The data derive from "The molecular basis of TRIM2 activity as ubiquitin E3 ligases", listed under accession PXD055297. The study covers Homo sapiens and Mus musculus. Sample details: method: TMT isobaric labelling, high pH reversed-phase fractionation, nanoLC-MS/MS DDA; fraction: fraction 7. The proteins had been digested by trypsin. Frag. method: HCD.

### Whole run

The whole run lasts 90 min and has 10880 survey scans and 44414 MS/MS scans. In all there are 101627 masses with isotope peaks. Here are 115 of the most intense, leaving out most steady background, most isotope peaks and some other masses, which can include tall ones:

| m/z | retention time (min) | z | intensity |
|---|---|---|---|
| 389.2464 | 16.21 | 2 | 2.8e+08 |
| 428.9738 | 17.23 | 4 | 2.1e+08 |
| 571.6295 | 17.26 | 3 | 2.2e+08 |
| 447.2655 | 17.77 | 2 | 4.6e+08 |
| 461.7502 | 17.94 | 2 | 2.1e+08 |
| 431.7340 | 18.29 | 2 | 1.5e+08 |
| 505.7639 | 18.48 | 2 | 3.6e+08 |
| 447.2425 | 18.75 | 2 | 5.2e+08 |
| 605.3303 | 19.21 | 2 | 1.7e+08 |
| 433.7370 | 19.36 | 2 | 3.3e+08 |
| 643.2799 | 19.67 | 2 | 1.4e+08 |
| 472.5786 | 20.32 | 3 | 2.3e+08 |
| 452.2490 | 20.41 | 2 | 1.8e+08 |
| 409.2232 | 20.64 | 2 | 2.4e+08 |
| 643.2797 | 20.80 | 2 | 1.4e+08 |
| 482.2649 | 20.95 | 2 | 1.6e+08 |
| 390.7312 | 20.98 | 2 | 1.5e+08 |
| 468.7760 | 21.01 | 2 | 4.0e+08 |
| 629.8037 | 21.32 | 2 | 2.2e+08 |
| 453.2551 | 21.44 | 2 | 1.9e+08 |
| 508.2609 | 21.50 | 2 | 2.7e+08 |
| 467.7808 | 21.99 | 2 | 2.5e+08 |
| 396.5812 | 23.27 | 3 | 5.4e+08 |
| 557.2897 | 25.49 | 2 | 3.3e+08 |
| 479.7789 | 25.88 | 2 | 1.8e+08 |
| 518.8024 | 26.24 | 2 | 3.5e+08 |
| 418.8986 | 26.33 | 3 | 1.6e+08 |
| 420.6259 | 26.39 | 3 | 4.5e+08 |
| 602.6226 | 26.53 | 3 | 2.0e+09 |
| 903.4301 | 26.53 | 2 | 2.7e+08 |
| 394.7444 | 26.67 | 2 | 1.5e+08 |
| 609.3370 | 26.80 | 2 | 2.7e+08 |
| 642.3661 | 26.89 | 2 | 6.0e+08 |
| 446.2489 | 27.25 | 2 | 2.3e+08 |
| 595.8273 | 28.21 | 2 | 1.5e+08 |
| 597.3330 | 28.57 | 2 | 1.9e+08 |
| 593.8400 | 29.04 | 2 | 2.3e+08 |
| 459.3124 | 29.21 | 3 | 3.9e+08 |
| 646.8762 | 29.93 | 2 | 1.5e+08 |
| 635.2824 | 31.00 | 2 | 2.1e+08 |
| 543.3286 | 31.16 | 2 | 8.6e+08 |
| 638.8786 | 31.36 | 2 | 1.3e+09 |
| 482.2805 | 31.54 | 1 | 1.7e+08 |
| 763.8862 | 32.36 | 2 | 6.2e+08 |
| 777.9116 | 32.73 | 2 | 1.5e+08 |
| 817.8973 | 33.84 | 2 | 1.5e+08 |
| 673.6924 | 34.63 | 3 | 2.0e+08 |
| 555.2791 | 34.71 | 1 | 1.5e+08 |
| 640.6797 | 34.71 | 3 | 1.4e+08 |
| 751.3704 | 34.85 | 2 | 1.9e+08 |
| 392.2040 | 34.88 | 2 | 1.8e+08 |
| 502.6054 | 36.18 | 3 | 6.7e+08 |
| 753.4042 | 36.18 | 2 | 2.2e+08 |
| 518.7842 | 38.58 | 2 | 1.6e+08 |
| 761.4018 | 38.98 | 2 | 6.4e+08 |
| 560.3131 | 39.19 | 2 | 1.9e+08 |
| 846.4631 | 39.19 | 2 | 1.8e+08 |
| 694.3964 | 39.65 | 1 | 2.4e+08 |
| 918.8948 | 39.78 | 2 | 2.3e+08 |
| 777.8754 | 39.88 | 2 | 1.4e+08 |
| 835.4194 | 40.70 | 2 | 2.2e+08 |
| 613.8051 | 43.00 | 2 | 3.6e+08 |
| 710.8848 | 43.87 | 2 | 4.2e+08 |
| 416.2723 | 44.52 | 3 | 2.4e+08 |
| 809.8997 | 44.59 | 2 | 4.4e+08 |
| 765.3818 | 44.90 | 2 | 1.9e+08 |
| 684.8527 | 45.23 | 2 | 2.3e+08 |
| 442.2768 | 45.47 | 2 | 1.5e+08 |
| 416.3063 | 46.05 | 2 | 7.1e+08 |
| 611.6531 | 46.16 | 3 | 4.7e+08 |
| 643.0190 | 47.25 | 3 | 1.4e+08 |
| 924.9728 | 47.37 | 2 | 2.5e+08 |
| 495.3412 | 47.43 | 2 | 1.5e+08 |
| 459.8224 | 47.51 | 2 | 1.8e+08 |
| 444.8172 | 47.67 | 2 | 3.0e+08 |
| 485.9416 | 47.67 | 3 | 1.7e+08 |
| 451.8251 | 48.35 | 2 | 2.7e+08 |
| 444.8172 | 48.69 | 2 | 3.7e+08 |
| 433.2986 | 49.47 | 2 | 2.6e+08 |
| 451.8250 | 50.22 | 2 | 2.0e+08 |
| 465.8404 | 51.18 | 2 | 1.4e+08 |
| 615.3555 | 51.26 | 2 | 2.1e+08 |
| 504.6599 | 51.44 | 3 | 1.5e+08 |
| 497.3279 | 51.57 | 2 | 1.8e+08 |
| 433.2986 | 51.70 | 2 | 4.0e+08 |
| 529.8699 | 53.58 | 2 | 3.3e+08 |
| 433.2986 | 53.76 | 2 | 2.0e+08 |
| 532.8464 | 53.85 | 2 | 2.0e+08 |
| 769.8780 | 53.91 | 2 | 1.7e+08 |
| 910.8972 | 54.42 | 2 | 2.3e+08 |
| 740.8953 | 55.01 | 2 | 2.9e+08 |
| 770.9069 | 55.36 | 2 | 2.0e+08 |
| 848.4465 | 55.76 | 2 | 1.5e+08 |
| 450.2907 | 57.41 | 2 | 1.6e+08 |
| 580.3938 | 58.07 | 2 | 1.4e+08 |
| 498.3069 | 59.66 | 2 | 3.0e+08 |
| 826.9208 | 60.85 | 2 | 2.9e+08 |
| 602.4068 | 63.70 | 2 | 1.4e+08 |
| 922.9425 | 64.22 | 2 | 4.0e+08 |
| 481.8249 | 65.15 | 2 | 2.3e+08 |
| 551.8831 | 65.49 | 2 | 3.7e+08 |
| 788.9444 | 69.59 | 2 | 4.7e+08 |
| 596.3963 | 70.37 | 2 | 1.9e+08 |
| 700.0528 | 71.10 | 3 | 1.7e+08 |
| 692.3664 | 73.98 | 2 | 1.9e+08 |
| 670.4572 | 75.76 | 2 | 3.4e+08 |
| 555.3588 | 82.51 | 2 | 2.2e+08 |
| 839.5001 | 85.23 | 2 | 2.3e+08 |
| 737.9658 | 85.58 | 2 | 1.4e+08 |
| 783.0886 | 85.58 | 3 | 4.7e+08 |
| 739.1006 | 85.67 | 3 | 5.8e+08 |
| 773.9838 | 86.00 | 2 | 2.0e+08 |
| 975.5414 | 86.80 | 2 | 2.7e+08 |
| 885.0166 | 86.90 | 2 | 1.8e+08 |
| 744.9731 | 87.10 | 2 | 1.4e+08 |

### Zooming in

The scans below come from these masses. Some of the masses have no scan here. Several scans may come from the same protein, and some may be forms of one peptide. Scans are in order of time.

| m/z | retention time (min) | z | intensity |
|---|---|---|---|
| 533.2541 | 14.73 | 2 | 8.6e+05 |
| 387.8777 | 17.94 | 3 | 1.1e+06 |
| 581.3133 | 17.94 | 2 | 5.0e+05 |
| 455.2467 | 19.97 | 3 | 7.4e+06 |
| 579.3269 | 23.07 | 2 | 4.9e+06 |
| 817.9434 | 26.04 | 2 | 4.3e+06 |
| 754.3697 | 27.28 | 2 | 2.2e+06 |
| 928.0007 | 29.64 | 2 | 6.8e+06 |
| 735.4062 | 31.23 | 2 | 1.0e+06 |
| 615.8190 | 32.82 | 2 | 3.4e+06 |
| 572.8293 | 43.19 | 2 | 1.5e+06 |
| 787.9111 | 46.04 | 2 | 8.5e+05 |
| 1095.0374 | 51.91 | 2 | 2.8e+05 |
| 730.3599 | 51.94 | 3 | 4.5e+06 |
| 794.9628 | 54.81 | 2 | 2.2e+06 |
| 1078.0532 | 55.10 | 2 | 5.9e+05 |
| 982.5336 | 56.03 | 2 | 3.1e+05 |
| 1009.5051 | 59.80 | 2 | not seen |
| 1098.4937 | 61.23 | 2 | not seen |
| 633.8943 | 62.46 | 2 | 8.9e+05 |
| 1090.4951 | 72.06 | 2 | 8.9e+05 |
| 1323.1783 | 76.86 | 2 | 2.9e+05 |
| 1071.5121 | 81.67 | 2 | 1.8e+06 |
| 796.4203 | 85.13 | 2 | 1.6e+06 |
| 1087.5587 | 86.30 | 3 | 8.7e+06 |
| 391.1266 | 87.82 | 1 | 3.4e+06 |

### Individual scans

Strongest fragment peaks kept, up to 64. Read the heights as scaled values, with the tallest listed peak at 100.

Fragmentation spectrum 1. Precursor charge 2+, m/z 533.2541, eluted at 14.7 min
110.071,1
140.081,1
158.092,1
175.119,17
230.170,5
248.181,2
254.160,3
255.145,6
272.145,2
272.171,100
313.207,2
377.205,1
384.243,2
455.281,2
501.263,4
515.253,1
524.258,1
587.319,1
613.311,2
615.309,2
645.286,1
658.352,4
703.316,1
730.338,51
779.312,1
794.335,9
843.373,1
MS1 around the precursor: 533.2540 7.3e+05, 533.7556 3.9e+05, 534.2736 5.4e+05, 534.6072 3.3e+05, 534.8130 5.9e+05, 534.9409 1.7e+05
Assignments: y1 (175.119); y2 (272.171); b1 (377.205); b5 (794.335); y1-NH3 (158.092); y2-H2O (254.160); y2-NH3 (255.145); b2-CH4SO (384.243); b3-CH4SO (455.281); b3-H2O (501.263); b4-CH4SO (615.309); b5-CH4SO (730.338); precursor-H2O 2+ (524.258); cleaved tag (230.170)
Peptide: (+229.16)-M(+15.99)AAC(+57.02)DPR
Confidence: high, 95%
From: Tubulin beta-5 chain (Tubb5, P99024) (or a close relative)

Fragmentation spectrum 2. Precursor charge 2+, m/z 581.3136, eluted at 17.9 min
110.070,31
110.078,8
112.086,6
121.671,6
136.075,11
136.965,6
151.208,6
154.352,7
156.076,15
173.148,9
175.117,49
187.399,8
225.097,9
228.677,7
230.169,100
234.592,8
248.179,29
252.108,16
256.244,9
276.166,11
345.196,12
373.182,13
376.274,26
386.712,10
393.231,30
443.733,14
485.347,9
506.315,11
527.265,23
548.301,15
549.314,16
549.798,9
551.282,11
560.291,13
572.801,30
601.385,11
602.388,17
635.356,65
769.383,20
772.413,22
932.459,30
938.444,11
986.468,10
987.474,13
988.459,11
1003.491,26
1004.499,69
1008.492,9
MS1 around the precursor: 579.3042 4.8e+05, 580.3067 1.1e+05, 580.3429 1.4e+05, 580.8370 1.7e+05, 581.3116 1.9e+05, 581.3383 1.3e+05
Assignments: y1 (175.117); y2 (276.166); y4 (527.265); y6 (769.383); b1 (393.231); b2 (506.315); b3 (635.356); b4 (772.413); b4 2+ (386.712); b5 2+ (443.733); y3-NH3 (373.182); precursor-NH3 2+ (572.801); immonium H (110.070); immonium R-NH3 (112.086); immonium Y (136.075); cleaved tag (230.169)
Peptide: (+229.16)-YIEHNTR
Confidence: very high, 98%
From: PH-interacting protein (PHIP, Q8WWQ0, Homo sapiens)

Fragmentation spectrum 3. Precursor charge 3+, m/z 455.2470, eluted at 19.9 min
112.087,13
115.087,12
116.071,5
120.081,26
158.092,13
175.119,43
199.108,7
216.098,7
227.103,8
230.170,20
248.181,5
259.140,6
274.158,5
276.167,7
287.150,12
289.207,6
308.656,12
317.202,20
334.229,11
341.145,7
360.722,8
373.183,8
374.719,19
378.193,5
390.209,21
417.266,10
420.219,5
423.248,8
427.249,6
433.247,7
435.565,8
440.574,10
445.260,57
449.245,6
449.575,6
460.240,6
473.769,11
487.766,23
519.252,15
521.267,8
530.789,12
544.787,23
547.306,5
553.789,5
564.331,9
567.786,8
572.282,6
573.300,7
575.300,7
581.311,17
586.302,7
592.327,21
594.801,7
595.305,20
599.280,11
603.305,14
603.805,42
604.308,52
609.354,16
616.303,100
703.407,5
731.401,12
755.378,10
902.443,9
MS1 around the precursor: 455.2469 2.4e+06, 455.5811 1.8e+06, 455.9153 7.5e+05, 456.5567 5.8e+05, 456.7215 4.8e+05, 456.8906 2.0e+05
Assignments: y1 (175.119); y2 (276.167); y3 (390.209); y4 (519.252); y5 (616.303); y5 2+ (308.656); y7 2+ (460.240); b1 (317.202); b2 (445.260); b3 (592.327); b4 2+ (374.719); b5 2+ (423.248); b6 2+ (487.766); b7 2+ (544.787); y1-NH3 (158.092); y2-NH3 (259.140); y3-NH3 (373.183); y5-NH3 (599.280); y6-NH3 (755.378); y6-NH3 2+ (378.193); y7-NH3 (902.443); b2-H2O (427.249); b3-NH3 (575.300); b4-NH3 (731.401); b8-H2O 2+ (586.302); a1 (289.207); a2 (417.266); a3 (564.331); precursor-H2O 3+ (449.245); precursor-NH3 3+ (449.575); internal-PE-CO (199.108); internal-NT (216.098); internal-PE (227.103); internal-PEN (341.145); immonium R-NH3 (112.087); immonium F (120.081); cleaved tag (230.170)
Peptide: (+229.16)-SQFRPENTR
Confidence: very high, 99%
From: Neuroserpin (Serpini1, O35684)

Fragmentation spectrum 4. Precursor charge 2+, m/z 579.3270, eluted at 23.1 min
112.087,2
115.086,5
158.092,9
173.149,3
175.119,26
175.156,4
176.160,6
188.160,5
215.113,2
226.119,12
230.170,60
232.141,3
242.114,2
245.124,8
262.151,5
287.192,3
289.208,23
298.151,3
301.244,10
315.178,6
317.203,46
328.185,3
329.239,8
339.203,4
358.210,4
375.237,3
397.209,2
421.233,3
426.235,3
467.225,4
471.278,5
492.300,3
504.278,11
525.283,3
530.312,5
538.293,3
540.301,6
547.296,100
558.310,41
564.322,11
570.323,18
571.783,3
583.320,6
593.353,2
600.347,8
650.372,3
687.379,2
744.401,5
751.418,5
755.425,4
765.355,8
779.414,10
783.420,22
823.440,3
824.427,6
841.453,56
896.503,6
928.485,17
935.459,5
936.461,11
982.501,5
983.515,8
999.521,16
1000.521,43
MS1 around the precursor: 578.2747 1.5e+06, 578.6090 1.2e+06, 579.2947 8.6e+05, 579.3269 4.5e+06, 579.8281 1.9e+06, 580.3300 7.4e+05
Assignments: y1 (175.119); y2 (262.151); y3 (375.237); y5 (600.347); y6 (687.379); y7 (744.401); y8 (841.453); y8 2+ (421.233); b1 (317.203); b3 (471.278); b4 (558.310); b6 (783.420); b7 (896.503); y1-NH3 (158.092); y2-NH3 (245.124); y3-NH3 (358.210); y5-NH3 (583.320); y8-H2O (823.440); y8-NH3 (824.427); b4-H2O (540.301); a1 (289.208); a4 (530.312); a6 (755.425); precursor-H2O 2+ (570.323); internal-PQ (226.119); internal-PGS (242.114); internal-PQL (339.203); internal-SPQL (426.235); internal-PGSPQ (467.225); immonium R-NH3 (112.087); cleaved tag (230.170)
Peptide: (+229.16)-SPGSPQLSR
Confidence: very high, 99%
From: Synapsin-3 (Syn3, Q8JZP2)

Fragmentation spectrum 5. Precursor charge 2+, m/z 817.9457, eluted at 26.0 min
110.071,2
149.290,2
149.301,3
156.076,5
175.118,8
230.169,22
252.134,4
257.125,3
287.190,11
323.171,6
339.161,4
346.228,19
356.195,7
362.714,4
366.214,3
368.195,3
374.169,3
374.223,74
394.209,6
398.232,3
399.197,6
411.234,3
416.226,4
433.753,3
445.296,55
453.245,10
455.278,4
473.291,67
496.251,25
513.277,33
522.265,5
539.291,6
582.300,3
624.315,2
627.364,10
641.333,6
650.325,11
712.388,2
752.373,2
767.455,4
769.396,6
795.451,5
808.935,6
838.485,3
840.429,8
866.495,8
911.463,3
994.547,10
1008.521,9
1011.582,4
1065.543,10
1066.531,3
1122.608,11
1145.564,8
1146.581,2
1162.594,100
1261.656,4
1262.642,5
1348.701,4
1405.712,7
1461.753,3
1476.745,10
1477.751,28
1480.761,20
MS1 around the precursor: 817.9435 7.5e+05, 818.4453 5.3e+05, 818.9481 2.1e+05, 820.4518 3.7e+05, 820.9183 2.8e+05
Assignments: y1 (175.118); y4 (416.226); y5 (513.277); y6 (641.333); y7 (769.396); y8 (840.429); y9 (911.463); y10 (1008.521); y11 (1065.543); y12 (1162.594); y13 (1261.656); y14 (1348.701); b1 (287.190); b2 (374.223); b3 (473.291); b5 (627.364); b7 (795.451); b8 (866.495); b9 (994.547); b10 (1122.608); y4-NH3 (399.197); y5-NH3 (496.251); y6-NH3 (624.315); y7-NH3 (752.373); y12-NH3 (1145.564); b3-H2O (455.278); a2 (346.228); a3 (445.296); a7 (767.455); precursor-H2O 2+ (808.935); internal-PGP (252.134); internal-QQ (257.125); internal-QPP (323.171); internal-PAAQ (368.195); internal-PGPAA (394.209); internal-PGPAAQ (522.265); cleaved tag (230.169)
Peptide: (+229.16)-GSVPGPAAQQPPGSR
Confidence: very high, 99%
From: Two pore calcium channel protein 1 (Tpcn1, Q9EQJ0)

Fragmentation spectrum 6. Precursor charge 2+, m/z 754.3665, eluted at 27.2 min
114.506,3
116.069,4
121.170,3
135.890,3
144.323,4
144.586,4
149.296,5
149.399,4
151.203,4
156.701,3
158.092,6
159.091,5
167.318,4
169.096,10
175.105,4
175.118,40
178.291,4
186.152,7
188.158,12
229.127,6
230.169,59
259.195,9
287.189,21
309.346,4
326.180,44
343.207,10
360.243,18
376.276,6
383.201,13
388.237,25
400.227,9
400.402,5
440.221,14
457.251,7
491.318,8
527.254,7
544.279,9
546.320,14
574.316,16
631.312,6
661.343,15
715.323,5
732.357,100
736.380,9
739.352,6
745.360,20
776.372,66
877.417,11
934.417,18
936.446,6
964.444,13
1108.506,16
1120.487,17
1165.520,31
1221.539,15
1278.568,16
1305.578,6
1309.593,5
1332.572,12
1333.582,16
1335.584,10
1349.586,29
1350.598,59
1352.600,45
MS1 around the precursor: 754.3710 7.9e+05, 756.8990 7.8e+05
Assignments: y1 (175.118); y3 (343.207); y4 (400.227); y5 (457.251); y6 (544.279); y7 (631.312); y8 (732.357); y10 (934.417); y11 (1120.487); y12 (1221.539); b1 (287.189); b2 (388.237); b3 (574.316); b4 (661.343); b5 (776.372); b6 (877.417); b7 (964.444); b9 (1108.506); b10 (1165.520); y1-NH3 (158.092); y2-NH3 (229.127); y3-NH3 (326.180); y4-NH3 (383.201); y5-NH3 (440.221); y6-NH3 (527.254); y8-NH3 (715.323); a1 (259.195); a2 (360.243); a3 (546.320); precursor-H2O 2+ (745.360); internal-PA (169.096); immonium W (159.091); cleaved tag (230.169)
Peptide: (+229.16)-GTWSDTSSGGPAR
Confidence: very high, 99%
From: Protein transport protein Sec61 subunit alpha isoform 1 (Sec61a1, P61620)

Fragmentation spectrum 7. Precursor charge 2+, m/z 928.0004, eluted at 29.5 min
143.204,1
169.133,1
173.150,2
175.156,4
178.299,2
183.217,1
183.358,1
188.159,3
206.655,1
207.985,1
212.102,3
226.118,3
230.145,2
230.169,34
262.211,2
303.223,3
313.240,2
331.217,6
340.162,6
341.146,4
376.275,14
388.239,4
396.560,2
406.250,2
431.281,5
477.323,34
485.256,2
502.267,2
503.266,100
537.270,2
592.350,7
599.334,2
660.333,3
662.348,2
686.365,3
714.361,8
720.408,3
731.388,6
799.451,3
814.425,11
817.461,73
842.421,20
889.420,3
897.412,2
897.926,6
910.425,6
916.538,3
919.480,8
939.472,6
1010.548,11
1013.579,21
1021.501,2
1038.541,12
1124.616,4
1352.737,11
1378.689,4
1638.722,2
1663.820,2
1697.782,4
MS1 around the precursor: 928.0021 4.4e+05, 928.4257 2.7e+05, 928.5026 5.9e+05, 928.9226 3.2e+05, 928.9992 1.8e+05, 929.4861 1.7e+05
Assignments: y1 (376.275); y2 (477.323); y3 (592.350); y4 (720.408); y5 (817.461); y6 (916.538); y7 (1013.579); y10 (1352.737); b1 (331.217); b2 (388.239); b3 (503.266); b5 (714.361); b6 (842.421); b7 (939.472); b8 (1038.541); b11 (1378.689); y5-H2O (799.451); y8-NH3 (1124.616); b3-H2O (485.256); a1 (303.223); a5 (686.365); a6 (814.425); a8 (1010.548); precursor-NH3 2+ (919.480); internal-PN (212.102); internal-QP (226.118); internal-PNQ (340.162); internal-PQD (341.146); internal-PVPQD (537.270); cleaved tag (230.169)
Peptide: (+229.16)-TGDPNQPVPQDTK(+229.16)
Confidence: very high, 99%
From: Neuroligin-1 (Nlgn1, Q99K10) (or a close relative)

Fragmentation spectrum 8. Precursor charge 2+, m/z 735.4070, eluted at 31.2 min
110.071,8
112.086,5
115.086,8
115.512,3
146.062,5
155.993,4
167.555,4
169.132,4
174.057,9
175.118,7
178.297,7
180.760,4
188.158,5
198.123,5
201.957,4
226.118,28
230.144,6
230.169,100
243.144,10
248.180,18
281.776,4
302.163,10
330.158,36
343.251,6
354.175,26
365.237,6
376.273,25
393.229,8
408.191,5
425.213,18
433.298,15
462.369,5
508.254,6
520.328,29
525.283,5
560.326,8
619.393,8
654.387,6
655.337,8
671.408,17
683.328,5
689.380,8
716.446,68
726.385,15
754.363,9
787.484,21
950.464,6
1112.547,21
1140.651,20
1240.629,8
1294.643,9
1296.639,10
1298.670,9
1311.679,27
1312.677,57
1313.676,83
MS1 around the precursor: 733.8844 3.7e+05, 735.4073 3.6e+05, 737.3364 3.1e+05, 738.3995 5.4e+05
Assignments: y1 (376.273); y2 (433.298); y3 (520.328); y4 (619.393); y5 (716.446); y6 (787.484); y9 (1140.651); b1 (174.057); b2 (330.158); b5 (683.328); b6 (754.363); a1 (146.062); a2 (302.163); internal-PQQ (354.175); internal-PQQA (425.213); immonium R-NH3 (112.086); cleaved tag (230.169)
Peptide: (+42.01)-MRPQQAPVSGK(+229.16)
Confidence: very high, 99%
From: Golgin subfamily A member 7 (Golga7, Q91W53)

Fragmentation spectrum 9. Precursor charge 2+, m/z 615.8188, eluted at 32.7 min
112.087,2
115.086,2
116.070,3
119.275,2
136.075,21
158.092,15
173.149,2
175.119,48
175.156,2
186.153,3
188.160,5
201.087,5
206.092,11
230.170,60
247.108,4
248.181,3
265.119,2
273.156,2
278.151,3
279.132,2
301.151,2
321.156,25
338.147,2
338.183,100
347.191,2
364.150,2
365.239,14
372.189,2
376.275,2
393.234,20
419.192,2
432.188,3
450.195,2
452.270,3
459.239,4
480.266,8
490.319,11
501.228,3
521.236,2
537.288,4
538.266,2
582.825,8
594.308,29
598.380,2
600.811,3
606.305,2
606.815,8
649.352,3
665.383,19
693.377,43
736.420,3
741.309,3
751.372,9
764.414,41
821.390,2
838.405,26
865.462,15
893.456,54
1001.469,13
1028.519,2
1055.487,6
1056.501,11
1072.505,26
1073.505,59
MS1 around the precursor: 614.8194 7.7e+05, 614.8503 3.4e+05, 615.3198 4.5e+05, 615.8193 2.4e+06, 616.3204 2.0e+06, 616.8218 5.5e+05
Assignments: y1 (175.119); y2 (338.183); y4 (538.266); y7 (751.372); y8 (838.405); b1 (393.234); b2 (480.266); b3 (537.288); b4 (594.308); b5 (693.377); b6 (764.414); b7 (893.456); y1-NH3 (158.092); y2-NH3 (321.156); y3-NH3 (450.195); y4-NH3 (521.236); a1 (365.239); a2 (452.270); a5 (665.383); a6 (736.420); a7 (865.462); precursor-H2O 2+ (606.815); internal-AE (201.087); internal-SGGV (301.151); internal-AEY (364.150); immonium R-NH3 (112.087); immonium Y (136.075); cleaved tag (230.170)
Peptide: (+229.16)-YSGGVAEYR
Confidence: very high, 99%
From: GMP reductase 2 (Gmpr2, Q99L27)

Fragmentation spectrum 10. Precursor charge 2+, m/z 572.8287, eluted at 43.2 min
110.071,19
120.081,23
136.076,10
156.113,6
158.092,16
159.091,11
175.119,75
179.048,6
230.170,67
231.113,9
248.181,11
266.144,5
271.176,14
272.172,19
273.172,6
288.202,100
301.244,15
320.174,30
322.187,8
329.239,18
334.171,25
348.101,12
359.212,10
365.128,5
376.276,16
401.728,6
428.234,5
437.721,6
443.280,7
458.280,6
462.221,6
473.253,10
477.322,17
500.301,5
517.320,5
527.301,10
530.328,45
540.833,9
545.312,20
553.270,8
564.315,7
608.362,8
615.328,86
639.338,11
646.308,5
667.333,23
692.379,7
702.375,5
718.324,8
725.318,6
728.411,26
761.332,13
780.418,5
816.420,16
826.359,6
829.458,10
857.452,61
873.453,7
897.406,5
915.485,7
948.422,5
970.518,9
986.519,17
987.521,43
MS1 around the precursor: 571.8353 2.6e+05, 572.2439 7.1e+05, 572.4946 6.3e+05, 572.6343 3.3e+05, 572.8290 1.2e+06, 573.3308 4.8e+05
Assignments: y1 (175.119); y2 (288.202); y4 (530.328); y6 (702.375); y7 (816.420); b1 (329.239); b2 (443.280); b3 (500.301); b4 (615.328); b5 (728.411); b6 (857.452); y1-NH3 (158.092); y2-NH3 (271.176); a1 (301.244); a6 (829.458); precursor-NH3 2+ (564.315); cleaved tag (230.170)
Peptide: (+229.16)-VNGDIEIR
Confidence: very high, 99%
From: Synapsin-3 (Syn3, Q8JZP2)

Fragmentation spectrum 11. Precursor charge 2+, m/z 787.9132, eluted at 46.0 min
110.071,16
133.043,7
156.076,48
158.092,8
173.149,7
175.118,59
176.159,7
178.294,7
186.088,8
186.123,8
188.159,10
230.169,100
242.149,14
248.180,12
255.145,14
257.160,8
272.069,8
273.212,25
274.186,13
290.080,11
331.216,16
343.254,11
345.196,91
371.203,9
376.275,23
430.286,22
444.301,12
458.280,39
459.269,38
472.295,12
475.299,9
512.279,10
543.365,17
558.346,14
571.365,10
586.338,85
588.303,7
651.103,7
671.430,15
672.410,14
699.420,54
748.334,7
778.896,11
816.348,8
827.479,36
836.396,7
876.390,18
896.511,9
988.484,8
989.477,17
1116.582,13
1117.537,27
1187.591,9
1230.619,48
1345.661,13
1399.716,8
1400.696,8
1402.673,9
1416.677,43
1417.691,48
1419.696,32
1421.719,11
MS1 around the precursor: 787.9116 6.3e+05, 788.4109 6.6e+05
Assignments: y1 (175.118); y2 (274.186); y4 (459.269); y5 (588.303); y6 (748.334); y7 (876.390); y8 (989.477); y9 (1117.537); y10 (1230.619); b1 (345.196); b2 (458.280); b3 (586.338); b4 (699.420); b5 (827.479); b8 (1187.591); b10 (1400.696); y1-NH3 (158.092); y2-NH3 (257.160); y3-NH3 (371.203); a2 (430.286); a3 (558.346); a4 (671.430); precursor-H2O 2+ (778.896); internal-AN (186.088); internal-LQ (242.149); internal-C(+57.02)E-H2O (272.069); internal-C(+57.02)E (290.080); immonium C(cam) (133.043); cleaved tag (230.169)
Peptide: (+229.16)-DLQLQC(+57.02)EANVR
Confidence: very high, 99%
From: STE20-like serine/threonine-protein kinase (Slk, O54988)

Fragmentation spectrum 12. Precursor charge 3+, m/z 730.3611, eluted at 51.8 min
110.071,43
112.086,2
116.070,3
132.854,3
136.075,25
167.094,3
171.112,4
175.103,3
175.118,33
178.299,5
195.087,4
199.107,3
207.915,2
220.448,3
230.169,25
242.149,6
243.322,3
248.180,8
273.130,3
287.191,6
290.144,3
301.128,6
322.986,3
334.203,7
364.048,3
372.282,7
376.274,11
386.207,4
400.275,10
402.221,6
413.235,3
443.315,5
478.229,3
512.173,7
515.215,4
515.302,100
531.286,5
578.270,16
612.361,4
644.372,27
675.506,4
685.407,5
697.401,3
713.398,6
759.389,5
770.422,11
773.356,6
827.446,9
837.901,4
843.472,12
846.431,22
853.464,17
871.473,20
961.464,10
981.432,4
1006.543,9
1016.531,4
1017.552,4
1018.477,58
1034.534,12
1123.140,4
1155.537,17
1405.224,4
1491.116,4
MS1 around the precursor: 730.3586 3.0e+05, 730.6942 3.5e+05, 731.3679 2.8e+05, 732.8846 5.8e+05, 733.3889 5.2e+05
Assignments: y1 (175.118); y2 (290.144); y4 (531.286); y5 (644.372); y6 (759.389); y7 (846.431); y8 (961.464); y9 (1018.477); y10 (1155.537); y10 2+ (578.270); y15 2+ (837.901); b1 (287.191); b2 (400.275); b3 (515.302); b4 (612.361); b5 (713.398); b6 (770.422); b7 (871.473); b8 (1034.534); b13 2+ (773.356); y3-NH3 (386.207); b7-H2O (853.464); b8-H2O (1016.531); a2 (372.282); a5 (685.407); a7 (843.472); a8 (1006.543); internal-HG-CO (167.094); internal-PT-CO (171.112); internal-HG (195.087); internal-PT (199.107); internal-LQ (242.149); internal-YH (301.128); immonium H (110.071); immonium R-NH3 (112.086); immonium Y (136.075); cleaved tag (230.169)
Peptide: (+229.16)-GIDPTGTYHGDSDLQLDR
Confidence: very high, 99%
From: Tubulin beta-5 chain (Tubb5, P99024)

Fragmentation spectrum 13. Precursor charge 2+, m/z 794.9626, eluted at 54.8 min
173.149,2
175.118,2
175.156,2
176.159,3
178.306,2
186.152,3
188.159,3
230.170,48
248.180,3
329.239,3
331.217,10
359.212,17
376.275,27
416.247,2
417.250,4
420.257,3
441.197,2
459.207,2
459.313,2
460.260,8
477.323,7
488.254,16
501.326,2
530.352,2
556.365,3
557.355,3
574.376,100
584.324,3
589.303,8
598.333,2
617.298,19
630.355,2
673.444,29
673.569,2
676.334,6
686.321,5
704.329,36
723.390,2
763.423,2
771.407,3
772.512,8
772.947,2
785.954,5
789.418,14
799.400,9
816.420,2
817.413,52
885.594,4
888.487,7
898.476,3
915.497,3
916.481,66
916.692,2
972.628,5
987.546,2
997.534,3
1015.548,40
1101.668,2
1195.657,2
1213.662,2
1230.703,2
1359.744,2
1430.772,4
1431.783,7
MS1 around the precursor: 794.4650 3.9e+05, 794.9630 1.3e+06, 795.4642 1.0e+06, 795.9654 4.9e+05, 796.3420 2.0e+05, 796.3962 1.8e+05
Assignments: y1 (376.275); y2 (477.323); y3 (574.376); y4 (673.444); y5 (772.512); y6 (885.594); y7 (972.628); y8 (1101.668); y9 (1230.703); b1 (359.212); b2 (488.254); b3 (617.298); b4 (704.329); b5 (817.413); b6 (916.481); b7 (1015.548); y2-H2O (459.313); y3-H2O (556.365); b4-H2O (686.321); b5-H2O (799.400); b6-H2O (898.476); b7-H2O (997.534); a1 (331.217); a2 (460.260); a3 (589.303); a4 (676.334); a5 (789.418); a6 (888.487); precursor-H2O 2+ (785.954); internal-EESL (459.207); cleaved tag (230.170)
Peptide: (+229.16)-EEESLVVPTK(+229.16)
Confidence: very high, 99%
From: Uncharacterized protein C19orf47 homolog (Q8R3Y5)

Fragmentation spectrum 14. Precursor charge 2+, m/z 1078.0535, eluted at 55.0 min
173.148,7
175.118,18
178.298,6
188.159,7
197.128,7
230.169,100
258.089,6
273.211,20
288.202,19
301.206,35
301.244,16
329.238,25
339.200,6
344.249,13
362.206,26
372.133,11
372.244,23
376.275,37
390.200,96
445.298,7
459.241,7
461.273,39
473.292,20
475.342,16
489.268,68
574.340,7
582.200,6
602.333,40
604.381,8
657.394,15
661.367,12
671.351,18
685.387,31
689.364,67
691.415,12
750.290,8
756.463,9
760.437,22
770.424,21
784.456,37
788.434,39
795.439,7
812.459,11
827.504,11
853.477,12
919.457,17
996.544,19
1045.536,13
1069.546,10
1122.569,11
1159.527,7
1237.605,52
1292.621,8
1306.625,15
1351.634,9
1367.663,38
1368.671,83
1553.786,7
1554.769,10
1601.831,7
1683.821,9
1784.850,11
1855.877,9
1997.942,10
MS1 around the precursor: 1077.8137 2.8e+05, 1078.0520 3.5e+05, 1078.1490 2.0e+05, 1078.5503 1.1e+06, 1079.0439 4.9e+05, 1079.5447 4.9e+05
Assignments: y1 (175.118); y2 (288.202); y7 (812.459); y9 (996.544); y12 (1367.663); b1 (301.206); b2 (372.244); b3 (473.292); b4 (602.333); b5 (689.364); b6 (788.434); b13 (1553.786); y7-NH3 (795.439); b5-H2O (671.351); b6-H2O (770.424); a1 (273.211); a2 (344.249); a3 (445.298); a4 (574.340); a5 (661.367); a6 (760.437); precursor-NH3 2+ (1069.546); internal-PLQ (339.200); internal-PC(+57.02)N (372.133); cleaved tag (230.169)
Peptide: (+229.16)-AATESVPC(+57.02)NPSPLQGELR
Confidence: very high, 99%
From: Uncharacterized protein C19orf47 homolog (Q8R3Y5)

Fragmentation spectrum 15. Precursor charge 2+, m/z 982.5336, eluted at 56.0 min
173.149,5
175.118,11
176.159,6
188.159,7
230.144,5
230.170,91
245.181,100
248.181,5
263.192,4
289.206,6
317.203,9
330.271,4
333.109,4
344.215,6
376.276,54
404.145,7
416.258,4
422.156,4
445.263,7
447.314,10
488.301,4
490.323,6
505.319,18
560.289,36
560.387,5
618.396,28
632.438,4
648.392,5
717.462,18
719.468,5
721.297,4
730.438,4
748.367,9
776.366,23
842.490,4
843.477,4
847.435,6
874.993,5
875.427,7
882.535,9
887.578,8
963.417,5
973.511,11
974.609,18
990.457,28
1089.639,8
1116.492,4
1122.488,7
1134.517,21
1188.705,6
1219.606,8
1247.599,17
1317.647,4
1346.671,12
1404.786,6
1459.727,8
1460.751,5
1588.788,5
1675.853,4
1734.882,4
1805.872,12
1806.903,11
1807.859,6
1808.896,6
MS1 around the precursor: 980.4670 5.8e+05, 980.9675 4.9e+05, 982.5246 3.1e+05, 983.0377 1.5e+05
Assignments: y1 (376.276); y2 (505.319); y3 (618.396); y4 (717.462); y6 (887.578); y7 (974.609); y8 (1089.639); y9 (1188.705); y11 (1404.786); b1 (317.203); b2 (445.263); b3 (560.289); b5 (776.366); b6 (875.427); b7 (990.457); b9 (1134.517); b10 (1247.599); b11 (1346.671); b13 (1588.788); y2-NH3 (488.301); b9-H2O (1116.492); a1 (289.206); a5 (748.367); a6 (847.435); a10 (1219.606); cleaved tag (230.170)
Peptide: (+229.16)-SQDSEVDSGIVIEK(+229.16)
Confidence: very high, 99%
From: Two pore calcium channel protein 1 (Tpcn1, Q9EQJ0)

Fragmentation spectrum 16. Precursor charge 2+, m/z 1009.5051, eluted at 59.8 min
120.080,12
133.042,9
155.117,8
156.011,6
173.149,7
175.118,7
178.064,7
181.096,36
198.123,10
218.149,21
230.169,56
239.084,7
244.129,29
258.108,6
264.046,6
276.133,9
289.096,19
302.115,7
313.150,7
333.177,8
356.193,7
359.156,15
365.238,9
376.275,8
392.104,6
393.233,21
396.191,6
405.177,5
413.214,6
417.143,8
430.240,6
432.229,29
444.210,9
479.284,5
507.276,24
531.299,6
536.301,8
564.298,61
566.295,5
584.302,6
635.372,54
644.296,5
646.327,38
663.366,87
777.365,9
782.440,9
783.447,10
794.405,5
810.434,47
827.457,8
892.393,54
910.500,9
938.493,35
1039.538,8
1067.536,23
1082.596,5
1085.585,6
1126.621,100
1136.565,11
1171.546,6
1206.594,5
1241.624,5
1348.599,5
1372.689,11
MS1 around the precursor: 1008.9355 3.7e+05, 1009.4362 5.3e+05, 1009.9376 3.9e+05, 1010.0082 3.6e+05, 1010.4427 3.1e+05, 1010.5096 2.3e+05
Assignments: y1 (175.118); y4 (430.240); y12 (1126.621); y14 (1372.689); b2 (432.229); b3 (531.299); b4 (646.327); b5 (777.365); b6 (892.393); y3-NH3 (356.193); y4-NH3 (413.214); internal-ATA (244.129); internal-PGSA (313.150); cleaved tag (230.169)
Peptide: (+229.16)-SDVDMDPGSATAVLGPTR
Confidence: high, 90%
From: Isoform 5 of Rho guanine nucleotide exchange factor 1 (Arhgef1, Q61210-5) (or a close relative)

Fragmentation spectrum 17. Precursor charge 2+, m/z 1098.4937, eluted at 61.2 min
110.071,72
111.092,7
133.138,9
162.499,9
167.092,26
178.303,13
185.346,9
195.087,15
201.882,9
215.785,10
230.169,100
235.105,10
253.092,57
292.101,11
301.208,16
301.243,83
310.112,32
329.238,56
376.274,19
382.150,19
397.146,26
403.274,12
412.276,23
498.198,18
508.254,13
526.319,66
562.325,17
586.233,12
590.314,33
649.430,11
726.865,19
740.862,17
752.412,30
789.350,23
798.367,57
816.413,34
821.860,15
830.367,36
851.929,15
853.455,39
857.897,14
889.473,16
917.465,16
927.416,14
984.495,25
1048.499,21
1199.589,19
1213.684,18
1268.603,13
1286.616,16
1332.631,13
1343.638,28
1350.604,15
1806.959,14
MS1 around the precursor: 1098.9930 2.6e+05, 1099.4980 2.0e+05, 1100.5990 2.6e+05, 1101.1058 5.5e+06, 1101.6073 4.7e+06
Assignments: y6 (789.350); b1 (329.238); b3 (590.314); b5 (816.413); b6 (917.465); b7 (1048.499); b10 (1350.604); b13 2+ (830.367); b2-CH4SO (412.276); b3-CH4SO (526.319); b5-CH4SO (752.412); b6-CH4SO (853.455); b7-CH4SO (984.495); b9-CH4SO (1199.589); b10-CH4SO (1286.616); b11-CH4SO (1343.638); b13-NH3 2+ (821.860); a1 (301.243); a3 (562.325); internal-GHD (310.112); internal-SGHD (397.146); immonium H (110.071); cleaved tag (230.169)
Peptide: (+229.16)-VM(+15.99)NPETMNTSGHDFEEL
Confidence: very high, 99%
From: Neuroserpin (Serpini1, O35684)

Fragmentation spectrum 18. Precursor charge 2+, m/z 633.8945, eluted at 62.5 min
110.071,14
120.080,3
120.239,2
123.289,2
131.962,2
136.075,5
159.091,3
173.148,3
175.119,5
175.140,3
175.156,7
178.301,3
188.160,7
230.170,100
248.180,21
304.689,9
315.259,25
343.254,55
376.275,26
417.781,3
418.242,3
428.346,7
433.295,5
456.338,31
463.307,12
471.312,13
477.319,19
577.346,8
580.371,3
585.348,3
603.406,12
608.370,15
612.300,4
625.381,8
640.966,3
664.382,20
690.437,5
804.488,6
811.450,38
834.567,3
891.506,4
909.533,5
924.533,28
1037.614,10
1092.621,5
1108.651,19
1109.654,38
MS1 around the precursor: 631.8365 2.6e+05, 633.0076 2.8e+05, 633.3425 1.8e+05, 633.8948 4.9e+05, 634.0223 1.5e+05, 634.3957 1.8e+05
Assignments: y1 (376.275); y2 (463.307); y3 (577.346); y4 (664.382); y5 (811.450); y6 (924.533); b1 (343.254); b2 (456.338); b3 (603.406); b4 (690.437); b5 (804.488); b6 (891.506); a1 (315.259); a2 (428.346); precursor-NH3 2+ (625.381); immonium F (120.080); cleaved tag (230.170)
Peptide: (+229.16)-LIFSNSK(+229.16)
Confidence: very high, 99%
From: PH-interacting protein (PHIP, Q8WWQ0, Homo sapiens)

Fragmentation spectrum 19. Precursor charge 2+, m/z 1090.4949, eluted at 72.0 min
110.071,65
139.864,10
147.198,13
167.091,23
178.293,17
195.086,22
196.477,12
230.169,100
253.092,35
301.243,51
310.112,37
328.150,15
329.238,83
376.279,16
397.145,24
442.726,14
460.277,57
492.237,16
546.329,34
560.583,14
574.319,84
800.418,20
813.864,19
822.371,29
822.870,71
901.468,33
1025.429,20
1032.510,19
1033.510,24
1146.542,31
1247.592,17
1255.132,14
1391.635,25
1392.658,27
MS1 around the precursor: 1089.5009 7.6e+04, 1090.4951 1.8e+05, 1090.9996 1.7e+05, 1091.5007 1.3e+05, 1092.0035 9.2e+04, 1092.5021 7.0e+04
Compared with scan 17, the neutral mass is about 16.00 Da lighter. The peaks in common include that scan's b1. Moved by the same mass, divided by the ion's charge: scan 17's b3 to 574.319, b5 to 800.418, b6 to 901.468, b7 to 1032.510, b13 2+ to 822.371.
Assignments: b1 (329.238); b2 (460.277); b3 (574.319); b5 (800.418); b6 (901.468); b7 (1032.510); b8 (1146.542); b9 (1247.592); b11 (1391.635); b13 2+ (822.371); b13-NH3 2+ (813.864); a1 (301.243); a3 (546.329); internal-GH-CO (167.091); internal-GH (195.086); internal-HD (253.092); internal-GHD (310.112); internal-PET (328.150); internal-SGHD (397.145); immonium H (110.071); cleaved tag (230.169); b7 13C (1033.510)
Peptide: (+229.16)-VMNPETMNTSGHDFEEL
Confidence: very high, 99%
From: Neuroserpin (Serpini1, O35684)

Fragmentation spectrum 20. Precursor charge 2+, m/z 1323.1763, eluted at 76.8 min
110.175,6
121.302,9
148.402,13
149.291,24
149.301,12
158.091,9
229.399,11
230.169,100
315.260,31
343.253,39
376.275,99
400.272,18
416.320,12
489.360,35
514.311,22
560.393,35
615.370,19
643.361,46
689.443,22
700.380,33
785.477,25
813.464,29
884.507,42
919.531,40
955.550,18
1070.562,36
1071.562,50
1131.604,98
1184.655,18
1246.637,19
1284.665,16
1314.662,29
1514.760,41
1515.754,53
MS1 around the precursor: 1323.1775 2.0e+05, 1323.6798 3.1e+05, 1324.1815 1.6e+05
Assignments: y1 (376.275); y2 (489.360); y3 (560.393); y4 (689.443); y6 (919.531); y8 (1131.604); y9 (1246.637); b1 (343.253); b2 (400.272); b3 (514.311); b4 (643.361); b5 (700.380); b6 (813.464); b7 (884.507); b8 (955.550); b9 (1070.562); b13 (1514.760); a1 (315.260); precursor-NH3 2+ (1314.662); cleaved tag (230.169); b13 13C (1515.754)
Peptide: (+229.16)-IGNEGLAADLTDDPDTEEALK(+229.16)
Confidence: very high, 99%
From: Striatin-3 (Strn3, Q9ERG2)

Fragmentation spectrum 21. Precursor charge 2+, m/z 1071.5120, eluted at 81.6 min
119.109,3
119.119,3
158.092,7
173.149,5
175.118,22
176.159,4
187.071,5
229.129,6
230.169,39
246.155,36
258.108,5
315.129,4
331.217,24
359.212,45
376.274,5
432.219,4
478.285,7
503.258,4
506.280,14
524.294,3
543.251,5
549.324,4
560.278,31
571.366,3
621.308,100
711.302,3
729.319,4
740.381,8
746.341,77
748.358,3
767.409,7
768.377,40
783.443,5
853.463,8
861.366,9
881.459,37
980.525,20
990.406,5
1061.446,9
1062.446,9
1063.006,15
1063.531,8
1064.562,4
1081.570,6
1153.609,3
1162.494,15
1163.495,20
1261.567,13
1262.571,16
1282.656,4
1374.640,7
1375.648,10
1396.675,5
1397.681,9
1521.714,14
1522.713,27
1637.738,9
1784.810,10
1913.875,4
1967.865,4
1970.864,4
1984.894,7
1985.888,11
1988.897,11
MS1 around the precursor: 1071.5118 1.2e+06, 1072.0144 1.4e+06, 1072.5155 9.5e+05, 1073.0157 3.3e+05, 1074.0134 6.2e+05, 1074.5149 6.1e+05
Assignments: y1 (175.118); y2 (246.155); y4 (432.219); y5 (503.258); y6 (560.278); y8 (746.341); y9 (861.366); y10 (990.406); y11 (1061.446); y12 (1162.494); y13 (1261.567); y14 (1374.640); y15 (1521.714); b1 (359.212); b2 (506.280); b3 (621.308); b4 (768.377); b5 (881.459); b6 (980.525); b7 (1081.570); b10 (1396.675); y1-NH3 (158.092); y2-NH3 (229.129); y6-NH3 (543.251); y8-NH3 (729.319); a1 (331.217); a2 (478.285); a4 (740.381); a5 (853.463); precursor-NH3 2+ (1063.006); internal-GE (187.071); internal-EGA (258.108); internal-GEGA (315.129); cleaved tag (230.169); y11 13C (1062.446); y12 13C (1163.495); y13 13C (1262.571); y14 13C (1375.648); b10 13C (1397.681)
Peptide: (+229.16)-EFDFLVTAEDGEGAGEAR
Confidence: very high, 99%
From: Striatin-3 (Strn3, Q9ERG2)

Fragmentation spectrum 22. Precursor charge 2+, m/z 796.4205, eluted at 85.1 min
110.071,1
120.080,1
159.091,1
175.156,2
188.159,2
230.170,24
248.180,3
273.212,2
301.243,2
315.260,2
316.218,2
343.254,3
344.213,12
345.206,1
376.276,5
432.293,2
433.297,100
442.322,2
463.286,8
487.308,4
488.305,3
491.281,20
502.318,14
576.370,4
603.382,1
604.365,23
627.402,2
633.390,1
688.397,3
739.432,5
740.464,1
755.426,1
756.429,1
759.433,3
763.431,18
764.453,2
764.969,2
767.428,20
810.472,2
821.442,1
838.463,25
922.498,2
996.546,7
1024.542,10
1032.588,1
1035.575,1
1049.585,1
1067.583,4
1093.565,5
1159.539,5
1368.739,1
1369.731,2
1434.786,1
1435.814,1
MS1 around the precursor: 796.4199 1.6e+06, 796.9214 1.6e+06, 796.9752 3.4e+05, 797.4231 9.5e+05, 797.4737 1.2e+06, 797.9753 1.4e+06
Assignments: none made
Peptide: no confident match

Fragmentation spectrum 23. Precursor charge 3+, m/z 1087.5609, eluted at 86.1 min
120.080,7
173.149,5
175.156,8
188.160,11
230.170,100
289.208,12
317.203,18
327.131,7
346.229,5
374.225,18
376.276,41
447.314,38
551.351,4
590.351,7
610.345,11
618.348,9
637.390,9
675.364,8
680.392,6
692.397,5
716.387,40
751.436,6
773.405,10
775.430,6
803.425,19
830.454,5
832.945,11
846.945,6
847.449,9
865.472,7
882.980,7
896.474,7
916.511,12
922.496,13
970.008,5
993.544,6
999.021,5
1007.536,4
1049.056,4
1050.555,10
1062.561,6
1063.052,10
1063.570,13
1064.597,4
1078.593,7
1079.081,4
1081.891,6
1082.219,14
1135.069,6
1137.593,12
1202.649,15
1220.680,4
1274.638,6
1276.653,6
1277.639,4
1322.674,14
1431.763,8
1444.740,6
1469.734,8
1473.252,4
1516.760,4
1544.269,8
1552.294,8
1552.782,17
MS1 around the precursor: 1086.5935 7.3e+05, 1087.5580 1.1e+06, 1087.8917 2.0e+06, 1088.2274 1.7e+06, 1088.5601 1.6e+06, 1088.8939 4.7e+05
Assignments: y1 (376.276); y2 (447.314); y3 (637.390); y4 (751.436); y5 (865.472); y6 (922.496); y7 (993.544); y8 (1050.555); y9 (1137.593); y11 (1322.674); y12 (1469.734); b1 (317.203); b2 (374.225); b4 (618.348); b5 (675.364); b6 (803.425); b7 (916.511); b8 (1063.570); b9 2+ (610.345); b11 (1431.763); b11 2+ (716.387); b12 2+ (773.405); b13 2+ (846.945); b14 2+ (896.474); b15 2+ (970.008); b17 2+ (1062.561); b9-NH3 (1202.649); a1 (289.208); a2 (346.229); a4 (590.351); a6 (775.430); precursor-NH3 3+ (1081.891); internal-PDN (327.131); immonium F (120.080); cleaved tag (230.170); b13 2+ 13C (847.449); precursor-NH3 3+ 13C (1082.219)
Peptide: (+229.16)-SGPFGQIFRPDNFVFGQSGAGNNW(+3.99)AK(+229.16)
Confidence: high, 90%
From: Tubulin beta-5 chain (Tubb5, P99024) (or a close relative)

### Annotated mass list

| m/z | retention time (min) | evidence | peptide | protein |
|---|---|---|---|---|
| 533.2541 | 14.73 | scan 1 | (+229.16)-M(+15.99)AAC(+57.02)DPR | Tubb5 (or a close relative) |
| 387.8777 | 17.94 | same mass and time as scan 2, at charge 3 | (+229.16)-YIEHNTR | PHIP |
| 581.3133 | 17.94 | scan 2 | (+229.16)-YIEHNTR | PHIP |
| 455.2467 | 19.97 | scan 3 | (+229.16)-SQFRPENTR | Serpini1 |
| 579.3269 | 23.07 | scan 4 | (+229.16)-SPGSPQLSR | Syn3 |
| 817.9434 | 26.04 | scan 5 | (+229.16)-GSVPGPAAQQPPGSR | Tpcn1 |
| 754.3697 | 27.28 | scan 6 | (+229.16)-GTWSDTSSGGPAR | Sec61a1 |
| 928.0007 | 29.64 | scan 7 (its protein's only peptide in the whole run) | (+229.16)-TGDPNQPVPQDTK(+229.16) | Nlgn1 (or a close relative) (rests on one peptide) |
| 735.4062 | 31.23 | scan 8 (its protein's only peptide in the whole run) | (+42.01)-MRPQQAPVSGK(+229.16) | Golga7 (rests on one peptide) |
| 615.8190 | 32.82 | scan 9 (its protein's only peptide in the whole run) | (+229.16)-YSGGVAEYR | Gmpr2 (rests on one peptide) |
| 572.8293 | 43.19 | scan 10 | (+229.16)-VNGDIEIR | Syn3 |
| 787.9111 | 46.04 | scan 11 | (+229.16)-DLQLQC(+57.02)EANVR | Slk |
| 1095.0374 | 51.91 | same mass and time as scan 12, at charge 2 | (+229.16)-GIDPTGTYHGDSDLQLDR | Tubb5 |
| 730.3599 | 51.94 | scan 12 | (+229.16)-GIDPTGTYHGDSDLQLDR | Tubb5 |
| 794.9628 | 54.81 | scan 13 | (+229.16)-EEESLVVPTK(+229.16) | Uncharacterized protein C19orf47 homolog (Q8R3Y5) |
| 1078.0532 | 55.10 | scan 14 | (+229.16)-AATESVPC(+57.02)NPSPLQGELR | Uncharacterized protein C19orf47 homolog (Q8R3Y5) |
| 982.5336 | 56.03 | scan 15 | (+229.16)-SQDSEVDSGIVIEK(+229.16) | Tpcn1 |
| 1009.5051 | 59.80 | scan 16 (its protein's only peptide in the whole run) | (+229.16)-SDVDMDPGSATAVLGPTR | Arhgef1 (or a close relative) (rests on one peptide) |
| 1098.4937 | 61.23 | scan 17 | (+229.16)-VM(+15.99)NPETMNTSGHDFEEL | Serpini1 |
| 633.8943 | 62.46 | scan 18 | (+229.16)-LIFSNSK(+229.16) | PHIP |
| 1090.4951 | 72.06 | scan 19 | (+229.16)-VMNPETMNTSGHDFEEL | Serpini1 |
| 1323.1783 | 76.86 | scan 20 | (+229.16)-IGNEGLAADLTDDPDTEEALK(+229.16) | Strn3 |
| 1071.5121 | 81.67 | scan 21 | (+229.16)-EFDFLVTAEDGEGAGEAR | Strn3 |
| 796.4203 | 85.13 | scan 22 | unassigned | - |
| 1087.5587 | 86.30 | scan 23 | (+229.16)-SGPFGQIFRPDNFVFGQSGAGNNW(+3.99)AK(+229.16) | Tubb5 (or a close relative) |
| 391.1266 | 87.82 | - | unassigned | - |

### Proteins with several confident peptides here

- Scans 1, 12 and 23: 3 peptides of Tubulin beta-5 chain (Tubb5, P99024). These scans cover residues 29-46, 78-103 and 300-306 of its 444 residues. 2 of the peptides could also come from a close relative.
- Scans 2 and 18: 2 peptides of PH-interacting protein (PHIP, Q8WWQ0, Homo sapiens). These scans cover residues 1230-1236 and 1387-1393 of its 1821 residues.
- Scans 3, 17 and 19: 2 peptides of Neuroserpin (Serpini1, O35684). These scans cover residues 192-200 and 394-410 of its 410 residues.
- Scans 4 and 10: 2 peptides of Synapsin-3 (Syn3, Q8JZP2). These scans cover residues 113-120 and 480-488 of its 579 residues.
- Scans 5 and 15: 2 peptides of Two pore calcium channel protein 1 (Tpcn1, Q9EQJ0). These scans cover residues 701-714 and 796-810 of its 817 residues.
- Scans 13 and 14: 2 peptides of Uncharacterized protein C19orf47 homolog (Q8R3Y5). These scans cover residues 105-122 and 179-188 of its 413 residues.
- Scans 20 and 21: 2 peptides of Striatin-3 (Strn3, Q9ERG2). These scans cover residues 282-320 of its 796 residues.